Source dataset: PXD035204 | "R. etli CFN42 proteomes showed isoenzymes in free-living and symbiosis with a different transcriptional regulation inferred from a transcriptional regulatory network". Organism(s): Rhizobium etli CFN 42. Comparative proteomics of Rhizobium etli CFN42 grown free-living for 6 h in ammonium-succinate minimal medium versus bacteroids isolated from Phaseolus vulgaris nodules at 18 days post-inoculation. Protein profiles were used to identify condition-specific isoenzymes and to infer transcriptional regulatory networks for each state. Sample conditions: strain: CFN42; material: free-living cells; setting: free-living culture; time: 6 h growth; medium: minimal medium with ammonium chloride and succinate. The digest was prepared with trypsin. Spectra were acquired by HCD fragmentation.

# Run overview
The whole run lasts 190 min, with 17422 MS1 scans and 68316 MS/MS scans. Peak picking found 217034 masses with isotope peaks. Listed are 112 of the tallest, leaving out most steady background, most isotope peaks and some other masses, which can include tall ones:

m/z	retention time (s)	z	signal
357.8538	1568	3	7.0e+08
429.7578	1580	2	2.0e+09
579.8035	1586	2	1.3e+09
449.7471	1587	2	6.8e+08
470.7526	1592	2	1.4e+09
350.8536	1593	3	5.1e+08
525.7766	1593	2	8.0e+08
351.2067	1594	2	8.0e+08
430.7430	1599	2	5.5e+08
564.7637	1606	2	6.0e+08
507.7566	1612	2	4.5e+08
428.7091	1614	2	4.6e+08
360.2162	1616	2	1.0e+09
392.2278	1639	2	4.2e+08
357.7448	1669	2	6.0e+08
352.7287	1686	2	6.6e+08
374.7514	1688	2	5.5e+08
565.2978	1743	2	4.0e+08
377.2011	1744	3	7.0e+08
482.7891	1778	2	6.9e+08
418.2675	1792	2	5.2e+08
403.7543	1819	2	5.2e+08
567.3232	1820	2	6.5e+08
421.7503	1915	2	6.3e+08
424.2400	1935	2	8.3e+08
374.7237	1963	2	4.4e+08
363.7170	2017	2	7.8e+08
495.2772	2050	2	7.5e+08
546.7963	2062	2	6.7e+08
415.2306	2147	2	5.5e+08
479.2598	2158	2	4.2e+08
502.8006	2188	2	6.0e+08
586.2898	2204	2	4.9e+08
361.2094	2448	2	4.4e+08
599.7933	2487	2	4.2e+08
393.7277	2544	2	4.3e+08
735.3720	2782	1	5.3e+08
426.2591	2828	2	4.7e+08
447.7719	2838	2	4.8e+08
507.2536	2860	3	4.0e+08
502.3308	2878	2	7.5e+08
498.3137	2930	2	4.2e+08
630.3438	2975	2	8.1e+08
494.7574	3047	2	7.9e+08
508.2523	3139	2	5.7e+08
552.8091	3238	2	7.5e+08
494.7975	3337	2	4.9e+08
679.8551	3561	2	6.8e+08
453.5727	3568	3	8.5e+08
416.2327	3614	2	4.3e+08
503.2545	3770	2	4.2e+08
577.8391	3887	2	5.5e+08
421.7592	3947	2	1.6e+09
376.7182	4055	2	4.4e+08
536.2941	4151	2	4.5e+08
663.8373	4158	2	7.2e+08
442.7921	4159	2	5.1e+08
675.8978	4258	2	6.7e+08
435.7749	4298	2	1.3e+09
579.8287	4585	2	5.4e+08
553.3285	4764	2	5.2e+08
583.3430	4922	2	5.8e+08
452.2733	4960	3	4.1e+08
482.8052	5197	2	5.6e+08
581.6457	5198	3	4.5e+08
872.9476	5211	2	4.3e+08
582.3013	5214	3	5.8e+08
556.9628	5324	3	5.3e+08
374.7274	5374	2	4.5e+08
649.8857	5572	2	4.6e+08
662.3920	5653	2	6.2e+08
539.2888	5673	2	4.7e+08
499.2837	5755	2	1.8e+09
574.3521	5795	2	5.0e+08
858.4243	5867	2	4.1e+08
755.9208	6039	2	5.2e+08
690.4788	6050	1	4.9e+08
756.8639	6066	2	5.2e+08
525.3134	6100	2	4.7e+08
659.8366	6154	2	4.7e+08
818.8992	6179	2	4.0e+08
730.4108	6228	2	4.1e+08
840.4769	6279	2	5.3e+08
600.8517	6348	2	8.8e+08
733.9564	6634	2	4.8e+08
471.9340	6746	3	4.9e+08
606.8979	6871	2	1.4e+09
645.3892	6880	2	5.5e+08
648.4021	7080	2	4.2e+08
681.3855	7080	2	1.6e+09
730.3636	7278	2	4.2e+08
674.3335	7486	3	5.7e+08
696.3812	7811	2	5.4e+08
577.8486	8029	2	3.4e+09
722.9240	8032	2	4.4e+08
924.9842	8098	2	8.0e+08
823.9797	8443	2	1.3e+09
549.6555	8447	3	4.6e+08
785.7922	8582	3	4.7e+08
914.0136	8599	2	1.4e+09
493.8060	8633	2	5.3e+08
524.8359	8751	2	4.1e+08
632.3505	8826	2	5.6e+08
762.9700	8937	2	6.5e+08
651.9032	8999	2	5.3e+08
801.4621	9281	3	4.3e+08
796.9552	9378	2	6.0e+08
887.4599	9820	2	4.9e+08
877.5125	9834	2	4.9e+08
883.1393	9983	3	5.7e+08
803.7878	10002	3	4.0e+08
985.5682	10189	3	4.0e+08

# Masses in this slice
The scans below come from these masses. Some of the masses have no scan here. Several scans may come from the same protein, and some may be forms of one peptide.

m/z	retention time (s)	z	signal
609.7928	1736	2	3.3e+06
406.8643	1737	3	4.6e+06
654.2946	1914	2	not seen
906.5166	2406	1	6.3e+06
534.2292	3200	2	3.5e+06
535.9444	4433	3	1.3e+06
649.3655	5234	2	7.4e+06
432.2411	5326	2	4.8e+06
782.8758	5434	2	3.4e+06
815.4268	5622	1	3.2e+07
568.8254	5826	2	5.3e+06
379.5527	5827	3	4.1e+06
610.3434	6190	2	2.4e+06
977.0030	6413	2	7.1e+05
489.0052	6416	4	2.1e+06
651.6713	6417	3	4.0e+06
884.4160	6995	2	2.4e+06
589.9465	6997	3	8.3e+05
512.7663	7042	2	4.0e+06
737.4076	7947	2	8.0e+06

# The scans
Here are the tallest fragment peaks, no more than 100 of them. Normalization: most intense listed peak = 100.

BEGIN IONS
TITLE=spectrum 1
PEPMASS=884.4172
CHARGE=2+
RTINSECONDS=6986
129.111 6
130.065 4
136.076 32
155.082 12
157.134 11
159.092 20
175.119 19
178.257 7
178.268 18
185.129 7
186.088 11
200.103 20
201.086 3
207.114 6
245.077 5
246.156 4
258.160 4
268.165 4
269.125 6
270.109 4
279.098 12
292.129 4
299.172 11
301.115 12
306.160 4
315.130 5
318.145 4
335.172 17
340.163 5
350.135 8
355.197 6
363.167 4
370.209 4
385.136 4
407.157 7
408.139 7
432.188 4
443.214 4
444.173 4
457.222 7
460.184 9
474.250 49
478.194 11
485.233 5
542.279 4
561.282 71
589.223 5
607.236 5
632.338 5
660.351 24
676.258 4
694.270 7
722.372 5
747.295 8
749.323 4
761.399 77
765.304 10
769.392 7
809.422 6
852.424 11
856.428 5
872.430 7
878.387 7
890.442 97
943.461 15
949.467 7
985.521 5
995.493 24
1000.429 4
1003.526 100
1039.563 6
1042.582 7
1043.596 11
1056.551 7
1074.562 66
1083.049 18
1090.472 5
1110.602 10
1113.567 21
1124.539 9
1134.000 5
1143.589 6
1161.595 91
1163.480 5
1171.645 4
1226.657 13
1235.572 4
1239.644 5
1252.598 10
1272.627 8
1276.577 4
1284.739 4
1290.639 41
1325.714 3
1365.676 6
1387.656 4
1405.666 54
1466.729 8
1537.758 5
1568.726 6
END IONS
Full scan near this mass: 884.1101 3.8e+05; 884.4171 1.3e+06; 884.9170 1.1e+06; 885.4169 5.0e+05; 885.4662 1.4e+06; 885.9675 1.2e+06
Interpreted peaks: y1 = 175.119 | y2 = 306.160 | y4 = 474.250 | y5 = 561.282 | y6 = 660.351 | y7 = 761.399 | y8 = 890.442 | y9 = 1003.526 | y10 = 1074.562 | y11 = 1161.595 | y12 = 1290.639 | y13 = 1405.666 | y14 = 1568.726 | b3 = 200.103 | b4 = 363.167 | b5 = 478.194 | b6 = 607.236 | b7 = 694.270 | b8 = 765.304 | b9 = 878.387 | y4-NH3 = 457.222 | y8-H2O = 872.430 | y9-H2O = 985.521 | y10-H2O = 1056.551 | y11-H2O = 1143.589 | y12-H2O = 1272.627 | y13-H2O = 1387.656 | b5-H2O = 460.184 | b6-H2O = 589.223 | b7-H2O = 676.258 | b8-H2O = 747.295 | b11-H2O = 1090.472 | b13-H2O = 1276.577 | a4 = 335.172 | int AL-CO = 157.134 | int AL = 185.129 | int DE = 245.077 | int YD = 279.098 | int GAY = 292.129 | int AYD = 350.135 | int VSPA = 355.197 | int GAYD = 407.157 | int YDE = 408.139 | Imm-Y = 136.076
Proposed peptide: AGAYDESALETVSPAMR
Est. probability: 99%
From: Probable chemotaxis protein methyltransferase (cheRch1, Q2KCH9)

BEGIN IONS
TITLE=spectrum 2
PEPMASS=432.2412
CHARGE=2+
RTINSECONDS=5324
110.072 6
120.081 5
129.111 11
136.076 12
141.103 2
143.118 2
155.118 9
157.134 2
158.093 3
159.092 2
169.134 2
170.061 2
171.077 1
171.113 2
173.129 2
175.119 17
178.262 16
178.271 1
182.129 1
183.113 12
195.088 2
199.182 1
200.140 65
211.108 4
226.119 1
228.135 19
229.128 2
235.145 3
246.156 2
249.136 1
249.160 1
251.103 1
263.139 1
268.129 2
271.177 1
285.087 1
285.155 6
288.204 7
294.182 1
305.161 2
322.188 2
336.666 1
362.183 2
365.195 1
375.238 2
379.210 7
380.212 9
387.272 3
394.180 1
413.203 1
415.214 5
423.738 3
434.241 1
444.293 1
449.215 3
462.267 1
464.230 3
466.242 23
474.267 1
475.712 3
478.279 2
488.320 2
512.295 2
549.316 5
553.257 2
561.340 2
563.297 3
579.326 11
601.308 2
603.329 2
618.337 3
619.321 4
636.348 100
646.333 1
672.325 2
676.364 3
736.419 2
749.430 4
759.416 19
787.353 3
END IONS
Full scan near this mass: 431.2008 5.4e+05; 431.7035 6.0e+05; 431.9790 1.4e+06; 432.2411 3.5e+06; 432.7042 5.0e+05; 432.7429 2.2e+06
Interpreted peaks: y1 = 175.119 | y2 = 322.188 | y3 = 379.210 | y4 = 466.242 | y5 = 579.326 | y6 = 636.348 | y7 = 749.430 | b2 = 228.135 | b3 = 285.155 | y1-NH3 = 158.093 | y2-NH3 = 305.161 | y3-NH3 = 362.183 | y4-NH3 = 449.215 | y6-H2O = 618.337 | y6-NH3 = 619.321 | b2-NH3 = 211.108 | b3-NH3 = 268.129 | a2 = 200.140 | int LG-CO = 143.118 | int LG = 171.113 | Imm-F = 120.081
Proposed peptide: NLGLSGFR
Est. probability: 99%
From: Probable chemotaxis protein methyltransferase (cheRch1, Q2KCH9)

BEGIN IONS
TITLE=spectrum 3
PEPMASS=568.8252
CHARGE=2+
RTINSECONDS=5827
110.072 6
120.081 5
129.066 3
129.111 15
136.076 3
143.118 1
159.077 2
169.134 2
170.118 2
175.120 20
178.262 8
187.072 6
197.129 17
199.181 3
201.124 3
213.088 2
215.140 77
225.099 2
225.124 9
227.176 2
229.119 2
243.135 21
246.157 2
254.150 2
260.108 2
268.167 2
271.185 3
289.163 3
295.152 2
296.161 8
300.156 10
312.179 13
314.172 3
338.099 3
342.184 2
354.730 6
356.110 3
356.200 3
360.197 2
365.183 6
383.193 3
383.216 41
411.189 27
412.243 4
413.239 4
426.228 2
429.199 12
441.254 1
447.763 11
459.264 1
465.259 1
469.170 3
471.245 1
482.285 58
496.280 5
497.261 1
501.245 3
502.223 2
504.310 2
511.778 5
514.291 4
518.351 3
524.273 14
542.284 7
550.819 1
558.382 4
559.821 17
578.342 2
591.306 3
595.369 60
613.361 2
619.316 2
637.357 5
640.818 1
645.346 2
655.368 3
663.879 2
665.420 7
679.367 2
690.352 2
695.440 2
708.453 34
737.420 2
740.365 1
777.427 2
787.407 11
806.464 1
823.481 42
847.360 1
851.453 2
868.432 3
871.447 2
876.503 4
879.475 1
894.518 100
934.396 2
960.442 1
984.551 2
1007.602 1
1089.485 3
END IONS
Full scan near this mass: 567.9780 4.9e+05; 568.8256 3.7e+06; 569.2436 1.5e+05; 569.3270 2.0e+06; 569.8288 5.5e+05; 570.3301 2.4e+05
Interpreted peaks: y1 = 175.120 | y2 = 312.179 | y3 = 383.216 | y4 = 482.285 | y5 = 595.369 | y6 = 708.453 | y6 2+ = 354.730 | y7 = 823.481 | y7 2+ = 412.243 | y8 = 894.518 | y8 2+ = 447.763 | y9 = 1007.602 | y9 2+ = 504.310 | b2 = 243.135 | b3 = 314.172 | b4 = 429.199 | b5 = 542.284 | b6 = 655.368 | y2-NH3 = 295.152 | y4-NH3 = 465.259 | y5-NH3 = 578.342 | y8-H2O = 876.503 | b2-H2O = 225.124 | b3-H2O = 296.161 | b4-H2O = 411.189 | b5-H2O = 524.273 | b6-H2O = 637.357 | a2 = 215.140 | a5 = 514.291 | precursor-H2O 2+ = 559.821 | int AD-CO = 159.077 | int AD = 187.072 | int LL-CO = 199.181 | int DL-CO = 201.124 | int LL = 227.176 | int DL = 229.119 | int IAD = 300.156 | int IADL = 413.239 | Imm-H = 110.072
Proposed peptide: EIADLLVAHR
Est. probability: 99%
From: Probable aspartate aminotransferase protein (RHE_PF00273, Q2JZ23)

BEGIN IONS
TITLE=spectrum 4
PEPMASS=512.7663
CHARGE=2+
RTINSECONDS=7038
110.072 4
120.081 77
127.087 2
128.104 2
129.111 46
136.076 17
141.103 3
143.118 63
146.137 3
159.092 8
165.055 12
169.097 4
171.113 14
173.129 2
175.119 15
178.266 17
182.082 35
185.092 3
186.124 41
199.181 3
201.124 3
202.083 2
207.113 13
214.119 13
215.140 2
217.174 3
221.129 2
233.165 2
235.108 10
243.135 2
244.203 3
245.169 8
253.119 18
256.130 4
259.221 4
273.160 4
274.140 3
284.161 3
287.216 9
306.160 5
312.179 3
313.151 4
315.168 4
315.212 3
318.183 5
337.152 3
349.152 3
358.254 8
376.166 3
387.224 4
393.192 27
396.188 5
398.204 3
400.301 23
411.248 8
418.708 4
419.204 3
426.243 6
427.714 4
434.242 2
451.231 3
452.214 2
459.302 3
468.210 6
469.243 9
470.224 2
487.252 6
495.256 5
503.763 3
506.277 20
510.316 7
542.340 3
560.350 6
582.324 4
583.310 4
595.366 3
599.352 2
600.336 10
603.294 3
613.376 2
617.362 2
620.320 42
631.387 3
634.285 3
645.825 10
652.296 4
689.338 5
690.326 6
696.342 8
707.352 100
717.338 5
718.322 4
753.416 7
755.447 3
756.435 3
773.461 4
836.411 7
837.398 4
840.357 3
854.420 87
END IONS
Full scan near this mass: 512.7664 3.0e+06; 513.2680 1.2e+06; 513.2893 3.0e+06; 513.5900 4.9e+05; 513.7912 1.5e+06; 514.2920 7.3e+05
Interpreted peaks: y1 = 175.119 | y2 = 306.160 | y3 = 393.192 | y4 = 506.277 | y5 = 620.320 | y6 = 707.352 | y7 = 854.420 | y7 2+ = 427.714 | b2 = 171.113 | b3 = 318.183 | y3-NH3 = 376.166 | y5-NH3 = 603.294 | y6-H2O = 689.338 | y6-NH3 = 690.326 | y7-H2O = 836.411 | y7-NH3 = 837.398 | y7-H2O 2+ = 418.708 | y7-NH3 2+ = 419.204 | a2 = 143.118 | precursor-H2O 2+ = 503.763 | int LS-CO = 173.129 | int LS = 201.124 | int SN = 202.083 | int FS-CO = 207.113 | int FS = 235.108 | int SNL = 315.168 | int FSN = 349.152 | Imm-F = 120.081
Proposed peptide: GLFSNLSMR
Est. probability: 99%
From: Probable aspartate aminotransferase protein (RHE_PF00273, Q2JZ23)

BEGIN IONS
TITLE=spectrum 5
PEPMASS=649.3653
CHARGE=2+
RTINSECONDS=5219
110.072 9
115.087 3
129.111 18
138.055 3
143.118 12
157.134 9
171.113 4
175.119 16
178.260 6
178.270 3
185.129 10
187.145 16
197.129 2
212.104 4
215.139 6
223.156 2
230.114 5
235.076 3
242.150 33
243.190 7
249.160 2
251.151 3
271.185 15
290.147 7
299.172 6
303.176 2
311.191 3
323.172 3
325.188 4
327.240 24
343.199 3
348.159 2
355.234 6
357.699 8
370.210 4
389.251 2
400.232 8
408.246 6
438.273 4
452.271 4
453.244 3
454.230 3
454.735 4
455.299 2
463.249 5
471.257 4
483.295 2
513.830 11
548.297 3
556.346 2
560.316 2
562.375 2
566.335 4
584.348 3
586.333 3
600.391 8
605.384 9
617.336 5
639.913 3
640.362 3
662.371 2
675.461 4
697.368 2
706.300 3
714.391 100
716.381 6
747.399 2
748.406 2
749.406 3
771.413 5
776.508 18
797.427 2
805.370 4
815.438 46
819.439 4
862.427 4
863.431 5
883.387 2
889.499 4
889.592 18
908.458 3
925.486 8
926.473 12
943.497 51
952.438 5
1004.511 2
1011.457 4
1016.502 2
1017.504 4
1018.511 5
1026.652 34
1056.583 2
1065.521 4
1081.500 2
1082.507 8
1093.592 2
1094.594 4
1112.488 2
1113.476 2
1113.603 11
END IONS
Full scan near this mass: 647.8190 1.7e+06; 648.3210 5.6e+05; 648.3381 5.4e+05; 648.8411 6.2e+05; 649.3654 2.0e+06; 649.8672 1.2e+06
Interpreted peaks: y1 = 175.119 | y6 = 560.316 | y7 = 617.336 | y8 = 714.391 | y8 2+ = 357.699 | y9 = 815.438 | y10 = 943.497 | y11 = 1056.583 | y12 = 1113.603 | b2 = 185.129 | b3 = 242.150 | b4 = 355.234 | b5 = 483.295 | b6 = 584.348 | y8-NH3 = 697.368 | y9-H2O = 797.427 | y10-H2O = 925.486 | y10-NH3 = 926.473 | y10-H2O 2+ = 463.249 | y12-H2O 2+ = 548.297 | b6-H2O = 566.335 | a2 = 157.134 | a4 = 327.240 | a5 = 455.299 | a6 = 556.346 | precursor-H2O 2+ = 640.362 | int GI-CO = 143.118 | int GI = 171.113 | int PGG = 212.104 | int QT = 230.114 | int GIQ = 299.172 | int IQT-H2O = 325.188 | int IQT = 343.199 | int AGIQ = 370.210
Proposed peptide: LAGIQTPGGSGALR
Est. probability: 99%
From: Probable aspartate aminotransferase protein (RHE_PF00273, Q2JZ23)

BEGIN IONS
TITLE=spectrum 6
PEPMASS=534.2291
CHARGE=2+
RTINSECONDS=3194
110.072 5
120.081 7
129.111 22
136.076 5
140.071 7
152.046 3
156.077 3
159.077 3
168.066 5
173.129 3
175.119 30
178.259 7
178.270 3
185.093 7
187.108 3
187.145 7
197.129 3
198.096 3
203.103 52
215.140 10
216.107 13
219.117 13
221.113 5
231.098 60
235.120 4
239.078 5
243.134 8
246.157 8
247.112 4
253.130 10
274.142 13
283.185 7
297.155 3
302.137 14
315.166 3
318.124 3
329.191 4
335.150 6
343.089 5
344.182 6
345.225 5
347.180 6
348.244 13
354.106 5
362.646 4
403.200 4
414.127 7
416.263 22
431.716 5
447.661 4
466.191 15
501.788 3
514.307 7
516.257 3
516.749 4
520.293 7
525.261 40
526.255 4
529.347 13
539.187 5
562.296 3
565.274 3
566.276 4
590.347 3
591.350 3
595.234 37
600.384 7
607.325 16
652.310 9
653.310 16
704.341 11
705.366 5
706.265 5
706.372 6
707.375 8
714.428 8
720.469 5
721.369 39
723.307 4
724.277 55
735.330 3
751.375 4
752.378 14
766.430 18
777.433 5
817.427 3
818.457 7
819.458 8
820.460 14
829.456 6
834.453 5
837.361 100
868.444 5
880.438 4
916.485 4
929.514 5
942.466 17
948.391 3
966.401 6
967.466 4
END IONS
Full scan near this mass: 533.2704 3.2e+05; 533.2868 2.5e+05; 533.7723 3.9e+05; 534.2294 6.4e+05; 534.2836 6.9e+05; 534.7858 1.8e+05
Interpreted peaks: y1 = 175.119 | y2 = 335.150 | y3 = 466.191 | y4 = 595.234 | y5 = 724.277 | y5 2+ = 362.646 | y6 = 837.361 | y7 = 966.401 | b2 = 231.098 | b3 = 344.182 | y2-NH3 = 318.124 | y5-H2O = 706.265 | y7-H2O = 948.391 | a2 = 203.103
Proposed peptide: TELEEMC(+57.02)R
Est. probability: 99%
From: Probable aspartate aminotransferase protein (RHE_PF00273, Q2JZ23)
Looks chimeric with: VSQVSGFADR/2 at m/z 533.27, with b2 = 187.108 | b3 = 315.166 | y5 = 565.274 | y6 = 652.310 | y7 = 751.375

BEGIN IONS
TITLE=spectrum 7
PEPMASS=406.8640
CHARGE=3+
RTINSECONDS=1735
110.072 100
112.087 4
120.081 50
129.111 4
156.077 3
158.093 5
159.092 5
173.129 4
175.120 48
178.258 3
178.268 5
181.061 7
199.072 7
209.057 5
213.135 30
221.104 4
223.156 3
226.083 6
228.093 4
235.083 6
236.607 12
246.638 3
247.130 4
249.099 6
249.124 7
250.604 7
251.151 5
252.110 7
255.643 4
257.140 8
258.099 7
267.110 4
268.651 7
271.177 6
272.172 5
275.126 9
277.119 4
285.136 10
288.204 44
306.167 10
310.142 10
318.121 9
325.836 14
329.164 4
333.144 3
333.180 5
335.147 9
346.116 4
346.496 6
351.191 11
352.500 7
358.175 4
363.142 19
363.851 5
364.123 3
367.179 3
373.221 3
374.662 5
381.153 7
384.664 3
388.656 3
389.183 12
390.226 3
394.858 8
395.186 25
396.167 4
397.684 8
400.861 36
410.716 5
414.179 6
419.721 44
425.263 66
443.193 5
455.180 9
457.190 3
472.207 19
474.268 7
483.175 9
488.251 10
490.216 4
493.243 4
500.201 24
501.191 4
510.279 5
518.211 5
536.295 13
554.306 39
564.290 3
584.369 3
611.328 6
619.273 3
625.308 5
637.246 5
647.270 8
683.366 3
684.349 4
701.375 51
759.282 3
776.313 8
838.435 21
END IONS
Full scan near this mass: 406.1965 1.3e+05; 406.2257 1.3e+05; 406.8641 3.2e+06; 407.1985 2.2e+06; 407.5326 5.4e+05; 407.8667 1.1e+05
Interpreted peaks: y1 = 175.120 | y2 = 288.204 | y3 = 425.263 | y3 2+ = 213.135 | y4 = 554.306 | y5 = 701.375 | y5 2+ = 351.191 | y6 = 838.435 | y6 2+ = 419.721 | y7 2+ = 488.251 | y7 3+ = 325.836 | y8 3+ = 363.851 | b3 = 381.153 | b4 = 518.211 | b5 2+ = 333.144 | y1-NH3 = 158.093 | y2-NH3 = 271.177 | y4-H2O = 536.295 | y4-H2O 2+ = 268.651 | y5-H2O = 683.366 | y5-NH3 = 684.349 | y6-H2O 2+ = 410.716 | b2-H2O = 226.083 | b3-H2O = 363.142 | b3-NH3 = 364.123 | b4-H2O = 500.201 | b4-H2O 2+ = 250.604 | b5-H2O = 647.270 | b6-H2O = 776.313 | b6-H2O 2+ = 388.656 | b7-H2O 2+ = 457.190 | a4 = 490.216 | precursor-H2O 3+ = 400.861 | int HL-CO = 223.156 | int HH-CO = 247.130 | int EH-H2O = 249.099 | int FE-CO = 249.124 | int HL = 251.151 | int NH = 252.110 | int HF-CO = 257.140 | int EH = 267.110 | int HH = 275.126 | int FE = 277.119 | int HF = 285.136 | int HFE-H2O = 396.167 | int HFE = 414.179 | Imm-H = 110.072 | Imm-R-NH3 = 112.087 | Imm-F = 120.081
Proposed peptide: ENHHFEHLR
Est. probability: 99%
From: Probable chemotaxis protein methyltransferase (cheRch1, Q2KCH9)

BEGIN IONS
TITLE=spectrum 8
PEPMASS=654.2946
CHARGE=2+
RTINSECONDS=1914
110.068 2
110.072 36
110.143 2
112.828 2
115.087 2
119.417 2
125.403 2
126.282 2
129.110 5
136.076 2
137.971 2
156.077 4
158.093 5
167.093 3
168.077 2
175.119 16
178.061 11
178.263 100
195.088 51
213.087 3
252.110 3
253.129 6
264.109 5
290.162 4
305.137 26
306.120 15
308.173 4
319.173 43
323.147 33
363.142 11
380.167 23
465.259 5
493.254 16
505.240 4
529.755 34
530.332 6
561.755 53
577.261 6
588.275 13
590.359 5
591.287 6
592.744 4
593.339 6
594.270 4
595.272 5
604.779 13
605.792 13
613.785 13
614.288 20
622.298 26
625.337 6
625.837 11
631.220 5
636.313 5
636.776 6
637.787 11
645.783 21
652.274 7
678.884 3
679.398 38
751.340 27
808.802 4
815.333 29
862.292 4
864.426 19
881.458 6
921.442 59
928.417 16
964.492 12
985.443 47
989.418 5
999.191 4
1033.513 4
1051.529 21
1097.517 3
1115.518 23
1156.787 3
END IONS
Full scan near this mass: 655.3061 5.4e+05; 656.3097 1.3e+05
Interpreted peaks: y1 = 175.119 | y3 = 319.173 | y5 = 505.240 | y6 = 652.274 | y7 = 815.333 | y8 = 928.417 | y9 = 985.443 | y10 2+ = 561.755 | b3 = 323.147 | b4 = 380.167 | b5 = 493.254 | b9 = 989.418 | y6-CH4SO = 588.275 | y7-CH4SO = 751.340 | y8-CH4SO = 864.426 | y9-CH4SO = 921.442 | y10-CH4SO 2+ = 529.755 | b2-H2O = 168.077 | b3-H2O = 305.137 | b3-NH3 = 306.120 | b4-NH3 = 363.142 | a2 = 158.093 | a5 = 465.259 | precursor-CH4SO 2+ = 622.298 | precursor-NH3 2+ = 645.783 | int HGI = 308.173 | Imm-H = 110.072 | Imm-Y = 136.076
Proposed peptide: ANHGIYM(+15.99)ADSGR
Est. probability: 99%
From: Probable aspartate aminotransferase protein (RHE_PF00273, Q2JZ23)

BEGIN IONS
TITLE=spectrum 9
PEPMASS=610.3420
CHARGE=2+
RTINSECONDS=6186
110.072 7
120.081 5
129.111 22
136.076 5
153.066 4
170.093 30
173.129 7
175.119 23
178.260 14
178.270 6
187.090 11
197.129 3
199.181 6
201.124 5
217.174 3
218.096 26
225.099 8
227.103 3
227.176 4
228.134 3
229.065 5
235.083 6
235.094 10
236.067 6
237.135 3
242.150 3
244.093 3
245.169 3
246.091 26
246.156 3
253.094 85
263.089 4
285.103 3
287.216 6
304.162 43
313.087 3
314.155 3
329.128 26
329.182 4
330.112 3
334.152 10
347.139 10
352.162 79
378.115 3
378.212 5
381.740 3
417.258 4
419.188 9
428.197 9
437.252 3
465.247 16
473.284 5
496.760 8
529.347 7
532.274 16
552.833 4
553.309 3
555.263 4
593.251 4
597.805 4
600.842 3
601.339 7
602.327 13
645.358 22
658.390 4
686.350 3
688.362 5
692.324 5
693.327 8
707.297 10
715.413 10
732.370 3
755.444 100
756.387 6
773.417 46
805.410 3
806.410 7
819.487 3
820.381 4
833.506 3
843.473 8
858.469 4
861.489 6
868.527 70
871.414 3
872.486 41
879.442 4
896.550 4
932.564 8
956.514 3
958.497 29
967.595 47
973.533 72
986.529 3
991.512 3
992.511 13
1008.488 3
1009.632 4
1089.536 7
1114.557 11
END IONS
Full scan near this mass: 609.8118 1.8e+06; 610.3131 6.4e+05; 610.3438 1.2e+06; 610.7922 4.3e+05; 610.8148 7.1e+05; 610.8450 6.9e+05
Interpreted peaks: y1 = 175.119 | y4 = 529.347 | y5 = 658.390 | y6 = 755.444 | y7 = 868.527 | y8 = 967.595 | y9 2+ = 552.833 | b2 = 253.094 | b3 = 352.162 | b4 = 465.247 | b2-H2O = 235.083 | b3-H2O = 334.152 | a2 = 225.099 | a4 = 437.252 | precursor-H2O 2+ = 601.339 | Imm-H = 110.072
Proposed peptide: DHVLPELLQR
Est. probability: 99%
From: Probable chemotaxis protein methyltransferase (cheRch1, Q2KCH9)
Looks chimeric with: NMTVQILDER/2 at m/z 609.81, with b2 = 246.091 | y2 = 304.162 | b3 = 347.139 | y3 = 419.188 | y4 = 532.274 | y5 = 645.358 | y6 = 773.417 | y7 = 872.486 | y8 = 973.533

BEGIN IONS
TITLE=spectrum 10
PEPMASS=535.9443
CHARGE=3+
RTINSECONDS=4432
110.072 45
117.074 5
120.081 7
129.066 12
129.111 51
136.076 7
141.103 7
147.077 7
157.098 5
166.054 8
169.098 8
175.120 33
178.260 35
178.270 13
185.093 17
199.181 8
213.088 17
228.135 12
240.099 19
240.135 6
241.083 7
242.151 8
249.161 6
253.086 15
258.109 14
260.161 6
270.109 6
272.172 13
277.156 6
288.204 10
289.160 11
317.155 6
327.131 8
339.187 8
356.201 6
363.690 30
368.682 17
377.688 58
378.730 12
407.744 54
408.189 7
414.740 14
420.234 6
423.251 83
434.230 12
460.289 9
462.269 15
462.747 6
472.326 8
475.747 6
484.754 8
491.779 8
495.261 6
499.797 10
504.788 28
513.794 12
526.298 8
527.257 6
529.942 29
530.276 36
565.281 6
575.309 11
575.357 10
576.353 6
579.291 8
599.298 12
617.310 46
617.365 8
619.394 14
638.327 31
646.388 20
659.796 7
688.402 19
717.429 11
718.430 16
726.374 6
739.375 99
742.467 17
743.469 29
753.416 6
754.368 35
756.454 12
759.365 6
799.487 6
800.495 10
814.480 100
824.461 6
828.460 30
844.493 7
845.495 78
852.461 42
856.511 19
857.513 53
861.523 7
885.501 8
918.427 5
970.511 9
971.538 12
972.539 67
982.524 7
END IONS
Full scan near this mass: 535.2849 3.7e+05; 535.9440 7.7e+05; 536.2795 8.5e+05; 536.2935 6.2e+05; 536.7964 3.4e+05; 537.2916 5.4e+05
Interpreted peaks: y1 = 175.120 | y5 = 638.327 | y6 = 739.375 | y7 = 852.461 | y8 2+ = 495.261 | b4 = 530.276 | b5 = 617.310 | b6 = 754.368 | b6 2+ = 377.688 | b7 2+ = 434.230 | b8 2+ = 484.754 | b5-H2O = 599.298 | b6-H2O 2+ = 368.682 | b8-H2O 2+ = 475.747 | a6 = 726.374 | precursor-H2O 3+ = 529.942 | Imm-H = 110.072 | Imm-F = 120.081
Proposed peptide: REMLSHLTTNFTR
Est. probability: 95%
From: Probable chemotaxis protein methyltransferase (cheRch1, Q2KCH9)

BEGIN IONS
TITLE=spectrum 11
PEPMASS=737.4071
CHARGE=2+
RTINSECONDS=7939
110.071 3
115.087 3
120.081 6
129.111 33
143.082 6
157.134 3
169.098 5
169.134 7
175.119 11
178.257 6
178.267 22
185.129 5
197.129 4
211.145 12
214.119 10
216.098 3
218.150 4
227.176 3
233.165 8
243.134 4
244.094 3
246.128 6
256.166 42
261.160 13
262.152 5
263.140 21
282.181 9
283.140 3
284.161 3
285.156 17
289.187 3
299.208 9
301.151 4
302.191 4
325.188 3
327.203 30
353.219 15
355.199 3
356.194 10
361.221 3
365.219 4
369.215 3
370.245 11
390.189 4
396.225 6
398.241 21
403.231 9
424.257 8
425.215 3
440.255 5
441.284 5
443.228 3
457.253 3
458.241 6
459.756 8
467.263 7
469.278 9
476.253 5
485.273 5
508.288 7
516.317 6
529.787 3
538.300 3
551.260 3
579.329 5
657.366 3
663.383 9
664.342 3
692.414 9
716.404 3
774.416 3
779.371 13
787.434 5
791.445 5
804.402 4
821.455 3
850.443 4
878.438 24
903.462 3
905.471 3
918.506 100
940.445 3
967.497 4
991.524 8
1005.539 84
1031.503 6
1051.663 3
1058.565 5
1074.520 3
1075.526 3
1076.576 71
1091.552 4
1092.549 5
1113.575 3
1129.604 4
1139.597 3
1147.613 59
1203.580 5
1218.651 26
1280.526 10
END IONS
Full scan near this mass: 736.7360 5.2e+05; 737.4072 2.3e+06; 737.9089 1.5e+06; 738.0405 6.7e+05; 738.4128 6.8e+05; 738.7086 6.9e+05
Interpreted peaks: y1 = 175.119 | y2 = 262.152 | y3 = 361.221 | y4 = 508.288 | y5 = 579.329 | y6 = 692.414 | y7 = 821.455 | y8 = 918.506 | y8 2+ = 459.756 | y9 = 1005.539 | y10 = 1076.576 | y11 = 1147.613 | y12 = 1218.651 | b2 = 143.082 | b3 = 256.166 | b4 = 327.203 | b5 = 398.241 | b6 = 469.278 | y10-H2O = 1058.565 | y10-H2O 2+ = 529.787 | y11-H2O = 1129.604 | y13-H2O 2+ = 657.366 | b7-H2O = 538.300 | a2 = 115.087 | a4 = 299.208 | a5 = 370.245 | a6 = 441.284 | int AL-CO = 157.134 | int AL = 185.129 | int AAA = 214.119 | int EL = 243.134 | int AAAS = 301.151 | Imm-F = 120.081
Proposed peptide: AALAAASPELAFVSR
Est. probability: 99%
From: Probable aspartate aminotransferase protein (RHE_PF00273, Q2JZ23)

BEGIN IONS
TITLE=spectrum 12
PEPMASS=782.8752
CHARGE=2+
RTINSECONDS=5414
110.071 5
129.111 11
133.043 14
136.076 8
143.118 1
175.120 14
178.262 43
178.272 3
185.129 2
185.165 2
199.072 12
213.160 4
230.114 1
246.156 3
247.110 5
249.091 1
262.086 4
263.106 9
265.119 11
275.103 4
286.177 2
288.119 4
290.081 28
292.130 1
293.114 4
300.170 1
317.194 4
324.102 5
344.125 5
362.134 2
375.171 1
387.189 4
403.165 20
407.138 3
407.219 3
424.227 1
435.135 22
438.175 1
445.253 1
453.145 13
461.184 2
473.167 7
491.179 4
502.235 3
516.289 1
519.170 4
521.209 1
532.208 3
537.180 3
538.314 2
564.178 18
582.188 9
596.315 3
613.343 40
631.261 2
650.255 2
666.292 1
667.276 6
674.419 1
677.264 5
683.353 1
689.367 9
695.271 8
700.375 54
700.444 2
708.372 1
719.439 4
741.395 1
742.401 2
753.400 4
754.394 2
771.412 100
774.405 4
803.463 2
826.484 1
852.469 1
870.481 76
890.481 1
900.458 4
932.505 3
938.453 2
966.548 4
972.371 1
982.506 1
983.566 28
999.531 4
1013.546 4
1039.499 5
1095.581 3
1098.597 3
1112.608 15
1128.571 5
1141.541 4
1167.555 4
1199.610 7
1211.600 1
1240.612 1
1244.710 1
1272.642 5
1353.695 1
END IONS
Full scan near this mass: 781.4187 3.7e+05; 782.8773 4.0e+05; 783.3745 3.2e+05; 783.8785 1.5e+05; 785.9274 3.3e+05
Interpreted peaks: y1 = 175.120 | y2 = 246.156 | y3 = 317.194 | y5 = 445.253 | y6 = 516.289 | y7 = 613.343 | y8 = 700.375 | y9 = 771.412 | y10 = 870.481 | y11 = 983.566 | y12 = 1112.608 | y13 = 1272.642 | b2 = 293.114 | b3 = 453.145 | b4 = 582.188 | b5 = 695.271 | y3-NH3 = 300.170 | y7-NH3 = 596.315 | y8-NH3 = 683.353 | y9-H2O = 753.400 | y10-H2O = 852.469 | y11-NH3 = 966.548 | y12-NH3 = 1095.581 | b2-H2O = 275.103 | b3-H2O = 435.135 | b4-H2O = 564.178 | b5-H2O = 677.264 | a2 = 265.119 | a5 = 667.276 | int LV-CO = 185.165 | int LV = 213.160 | int C(+57.02)E-CO = 262.086 | int C(+57.02)E = 290.081 | int YC(+57.02) = 324.102 | int C(+57.02)EL = 403.165 | int C(+57.02)ELV = 502.235 | Imm-C(cam) = 133.043 | Imm-Y = 136.076
Proposed peptide: EYC(+57.02)ELVASPAGAAAR
Est. probability: 99%
From: Probable chemotaxis protein methyltransferase (cheRch1, Q2KCH9)

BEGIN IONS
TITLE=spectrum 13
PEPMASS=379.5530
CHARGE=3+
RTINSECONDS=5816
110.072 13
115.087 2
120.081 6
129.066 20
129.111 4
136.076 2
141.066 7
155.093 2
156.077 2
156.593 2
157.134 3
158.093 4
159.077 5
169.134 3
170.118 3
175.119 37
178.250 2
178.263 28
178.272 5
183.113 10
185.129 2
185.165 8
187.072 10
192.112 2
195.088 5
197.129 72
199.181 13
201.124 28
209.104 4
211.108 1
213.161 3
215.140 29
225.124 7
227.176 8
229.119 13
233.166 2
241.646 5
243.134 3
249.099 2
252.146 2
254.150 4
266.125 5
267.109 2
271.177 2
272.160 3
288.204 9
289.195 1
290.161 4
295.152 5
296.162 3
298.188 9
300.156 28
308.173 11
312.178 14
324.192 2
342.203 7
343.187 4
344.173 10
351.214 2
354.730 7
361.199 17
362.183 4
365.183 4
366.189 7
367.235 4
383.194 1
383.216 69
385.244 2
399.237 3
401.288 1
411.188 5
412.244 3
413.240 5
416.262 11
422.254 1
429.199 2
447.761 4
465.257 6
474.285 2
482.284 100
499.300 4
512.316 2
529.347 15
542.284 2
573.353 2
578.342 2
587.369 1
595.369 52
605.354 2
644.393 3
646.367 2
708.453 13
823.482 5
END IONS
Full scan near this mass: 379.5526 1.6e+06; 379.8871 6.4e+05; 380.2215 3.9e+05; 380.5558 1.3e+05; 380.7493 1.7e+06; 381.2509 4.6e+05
Same neutral mass as scan 3, in a different charge state and at about the same time. The peaks in common include that scan's y3, y4, y5, y6, y6 2+, y7, y7 2+ and y8 2+.
Interpreted peaks: y1 = 175.119 | y2 = 312.178 | y2 2+ = 156.593 | y3 = 383.216 | y3 2+ = 192.112 | y4 = 482.284 | y4 2+ = 241.646 | y5 = 595.369 | y5 2+ = 298.188 | y6 = 708.453 | y6 2+ = 354.730 | y7 = 823.482 | y7 2+ = 412.244 | y8 2+ = 447.761 | b2 = 243.134 | b4 = 429.199 | b5 = 542.284 | y1-NH3 = 158.093 | y2-NH3 = 295.152 | y3-NH3 = 366.189 | y4-NH3 = 465.257 | y5-NH3 = 578.342 | b2-H2O = 225.124 | b3-H2O = 296.162 | b4-H2O = 411.188 | a2 = 215.140 | int IA-CO = 157.134 | int AD-CO = 159.077 | int IA = 185.129 | int LV-CO = 185.165 | int AD = 187.072 | int LL-CO = 199.181 | int DL-CO = 201.124 | int AH = 209.104 | int LV = 213.161 | int LL = 227.176 | int DL = 229.119 | int IAD = 300.156 | int VAH = 308.173 | int DLL = 342.203 | int IADL = 413.240 | Imm-H = 110.072
Proposed peptide: EIADLLVAHR
Est. probability: 99%
From: Probable aspartate aminotransferase protein (RHE_PF00273, Q2JZ23)

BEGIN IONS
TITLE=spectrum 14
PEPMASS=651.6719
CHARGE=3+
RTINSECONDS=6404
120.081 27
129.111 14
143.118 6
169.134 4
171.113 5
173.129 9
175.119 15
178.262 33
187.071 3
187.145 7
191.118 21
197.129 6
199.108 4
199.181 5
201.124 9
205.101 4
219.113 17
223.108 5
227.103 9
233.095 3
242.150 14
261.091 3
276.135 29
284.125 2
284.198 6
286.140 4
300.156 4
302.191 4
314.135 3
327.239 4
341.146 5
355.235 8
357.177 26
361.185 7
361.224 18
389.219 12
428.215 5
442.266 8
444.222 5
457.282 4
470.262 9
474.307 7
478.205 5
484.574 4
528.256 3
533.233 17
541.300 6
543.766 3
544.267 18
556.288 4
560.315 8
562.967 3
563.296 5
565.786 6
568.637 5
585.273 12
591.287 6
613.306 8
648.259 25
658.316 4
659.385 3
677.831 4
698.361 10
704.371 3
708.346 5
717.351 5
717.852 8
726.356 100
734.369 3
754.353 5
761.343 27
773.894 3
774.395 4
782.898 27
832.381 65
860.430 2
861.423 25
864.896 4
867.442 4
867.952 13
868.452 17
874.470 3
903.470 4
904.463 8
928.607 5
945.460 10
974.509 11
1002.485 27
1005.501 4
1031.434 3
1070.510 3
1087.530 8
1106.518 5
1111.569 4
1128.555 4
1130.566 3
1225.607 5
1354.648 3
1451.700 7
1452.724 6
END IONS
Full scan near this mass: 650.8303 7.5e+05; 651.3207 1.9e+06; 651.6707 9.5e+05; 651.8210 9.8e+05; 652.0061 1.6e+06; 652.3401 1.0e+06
Interpreted peaks: y1 = 175.119 | y4 = 528.256 | y5 = 585.273 | y6 = 698.361 | y7 = 861.423 | y8 = 974.509 | y9 = 1111.569 | y9 2+ = 556.288 | y11 = 1225.607 | y11 2+ = 613.306 | y12 = 1354.648 | y12 2+ = 677.831 | y13 = 1451.700 | y13 2+ = 726.356 | y14 2+ = 782.898 | y16 2+ = 867.952 | y17 2+ = 903.470 | b2 = 219.113 | b3 = 276.135 | b4 = 389.219 | y13-H2O 2+ = 717.351 | y14-H2O 2+ = 773.894 | b14-H2O 2+ = 704.371 | a2 = 191.118 | a4 = 361.224 | int AGL = 242.150 | int PEG = 284.125 | int GLL = 284.198 | int PEGG = 341.146 | int AGLL = 355.235 | int PEGGH = 478.205 | int PEGGHL = 591.287 | Imm-F = 120.081 | y13-H2O 2+ M+1 = 717.852 | y14-H2O 2+ M+1 = 774.395 | y16 2+ M+1 = 868.452
Proposed peptide: FAGLLPEGGHLYIGHSER
Est. probability: 99%
From: Probable chemotaxis protein methyltransferase (cheRch1, Q2KCH9)
Looks chimeric with: ADIGIALDGDADR/2 at m/z 651.32, with b2 = 187.071 | b3 = 300.156 | b4 = 357.177 | y3 = 361.185 | b5 = 470.262 | y5 = 533.233 | b6 = 541.300 | y6 = 648.259 | y7 = 761.343 | y8 = 832.381 | y9 = 945.460 | y10 = 1002.485

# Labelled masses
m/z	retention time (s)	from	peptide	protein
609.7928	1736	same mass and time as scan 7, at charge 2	ENHHFEHLR	cheRch1
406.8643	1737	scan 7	ENHHFEHLR	cheRch1
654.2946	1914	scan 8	ANHGIYM(+15.99)ADSGR	Probable aspartate aminotransferase protein (Q2JZ23)
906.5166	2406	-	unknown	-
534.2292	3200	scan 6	TELEEMC(+57.02)R	Probable aspartate aminotransferase protein (Q2JZ23)
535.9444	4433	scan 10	REMLSHLTTNFTR	cheRch1
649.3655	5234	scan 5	LAGIQTPGGSGALR	Probable aspartate aminotransferase protein (Q2JZ23)
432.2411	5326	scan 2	NLGLSGFR	cheRch1
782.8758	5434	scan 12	EYC(+57.02)ELVASPAGAAAR	cheRch1
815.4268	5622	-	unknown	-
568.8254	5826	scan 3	EIADLLVAHR	Probable aspartate aminotransferase protein (Q2JZ23)
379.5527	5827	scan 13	EIADLLVAHR	Probable aspartate aminotransferase protein (Q2JZ23)
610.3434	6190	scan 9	DHVLPELLQR	cheRch1
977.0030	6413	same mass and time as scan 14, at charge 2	FAGLLPEGGHLYIGHSER	cheRch1
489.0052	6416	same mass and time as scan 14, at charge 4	FAGLLPEGGHLYIGHSER	cheRch1
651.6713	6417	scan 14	FAGLLPEGGHLYIGHSER	cheRch1
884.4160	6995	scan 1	AGAYDESALETVSPAMR	cheRch1
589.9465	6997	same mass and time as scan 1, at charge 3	AGAYDESALETVSPAMR	cheRch1
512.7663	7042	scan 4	GLFSNLSMR	Probable aspartate aminotransferase protein (Q2JZ23)
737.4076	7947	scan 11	AALAAASPELAFVSR	Probable aspartate aminotransferase protein (Q2JZ23)

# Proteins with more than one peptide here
- Scans 1, 2, 7, 9, 10, 12 and 14: 7 peptides of Probable chemotaxis protein methyltransferase (cheRch1, Q2KCH9). These scans cover residues 28-63, 67-85, 141-157 and 223-240 of its 268 residues.
- Scans 3, 4, 5, 6, 8, 11 and 13: 6 peptides of Probable aspartate aminotransferase protein (RHE_PF00273, Q2JZ23). These scans cover residues 99-112, 200-209, 313-320, 327-341, 344-352 and 361-372 of its 398 residues.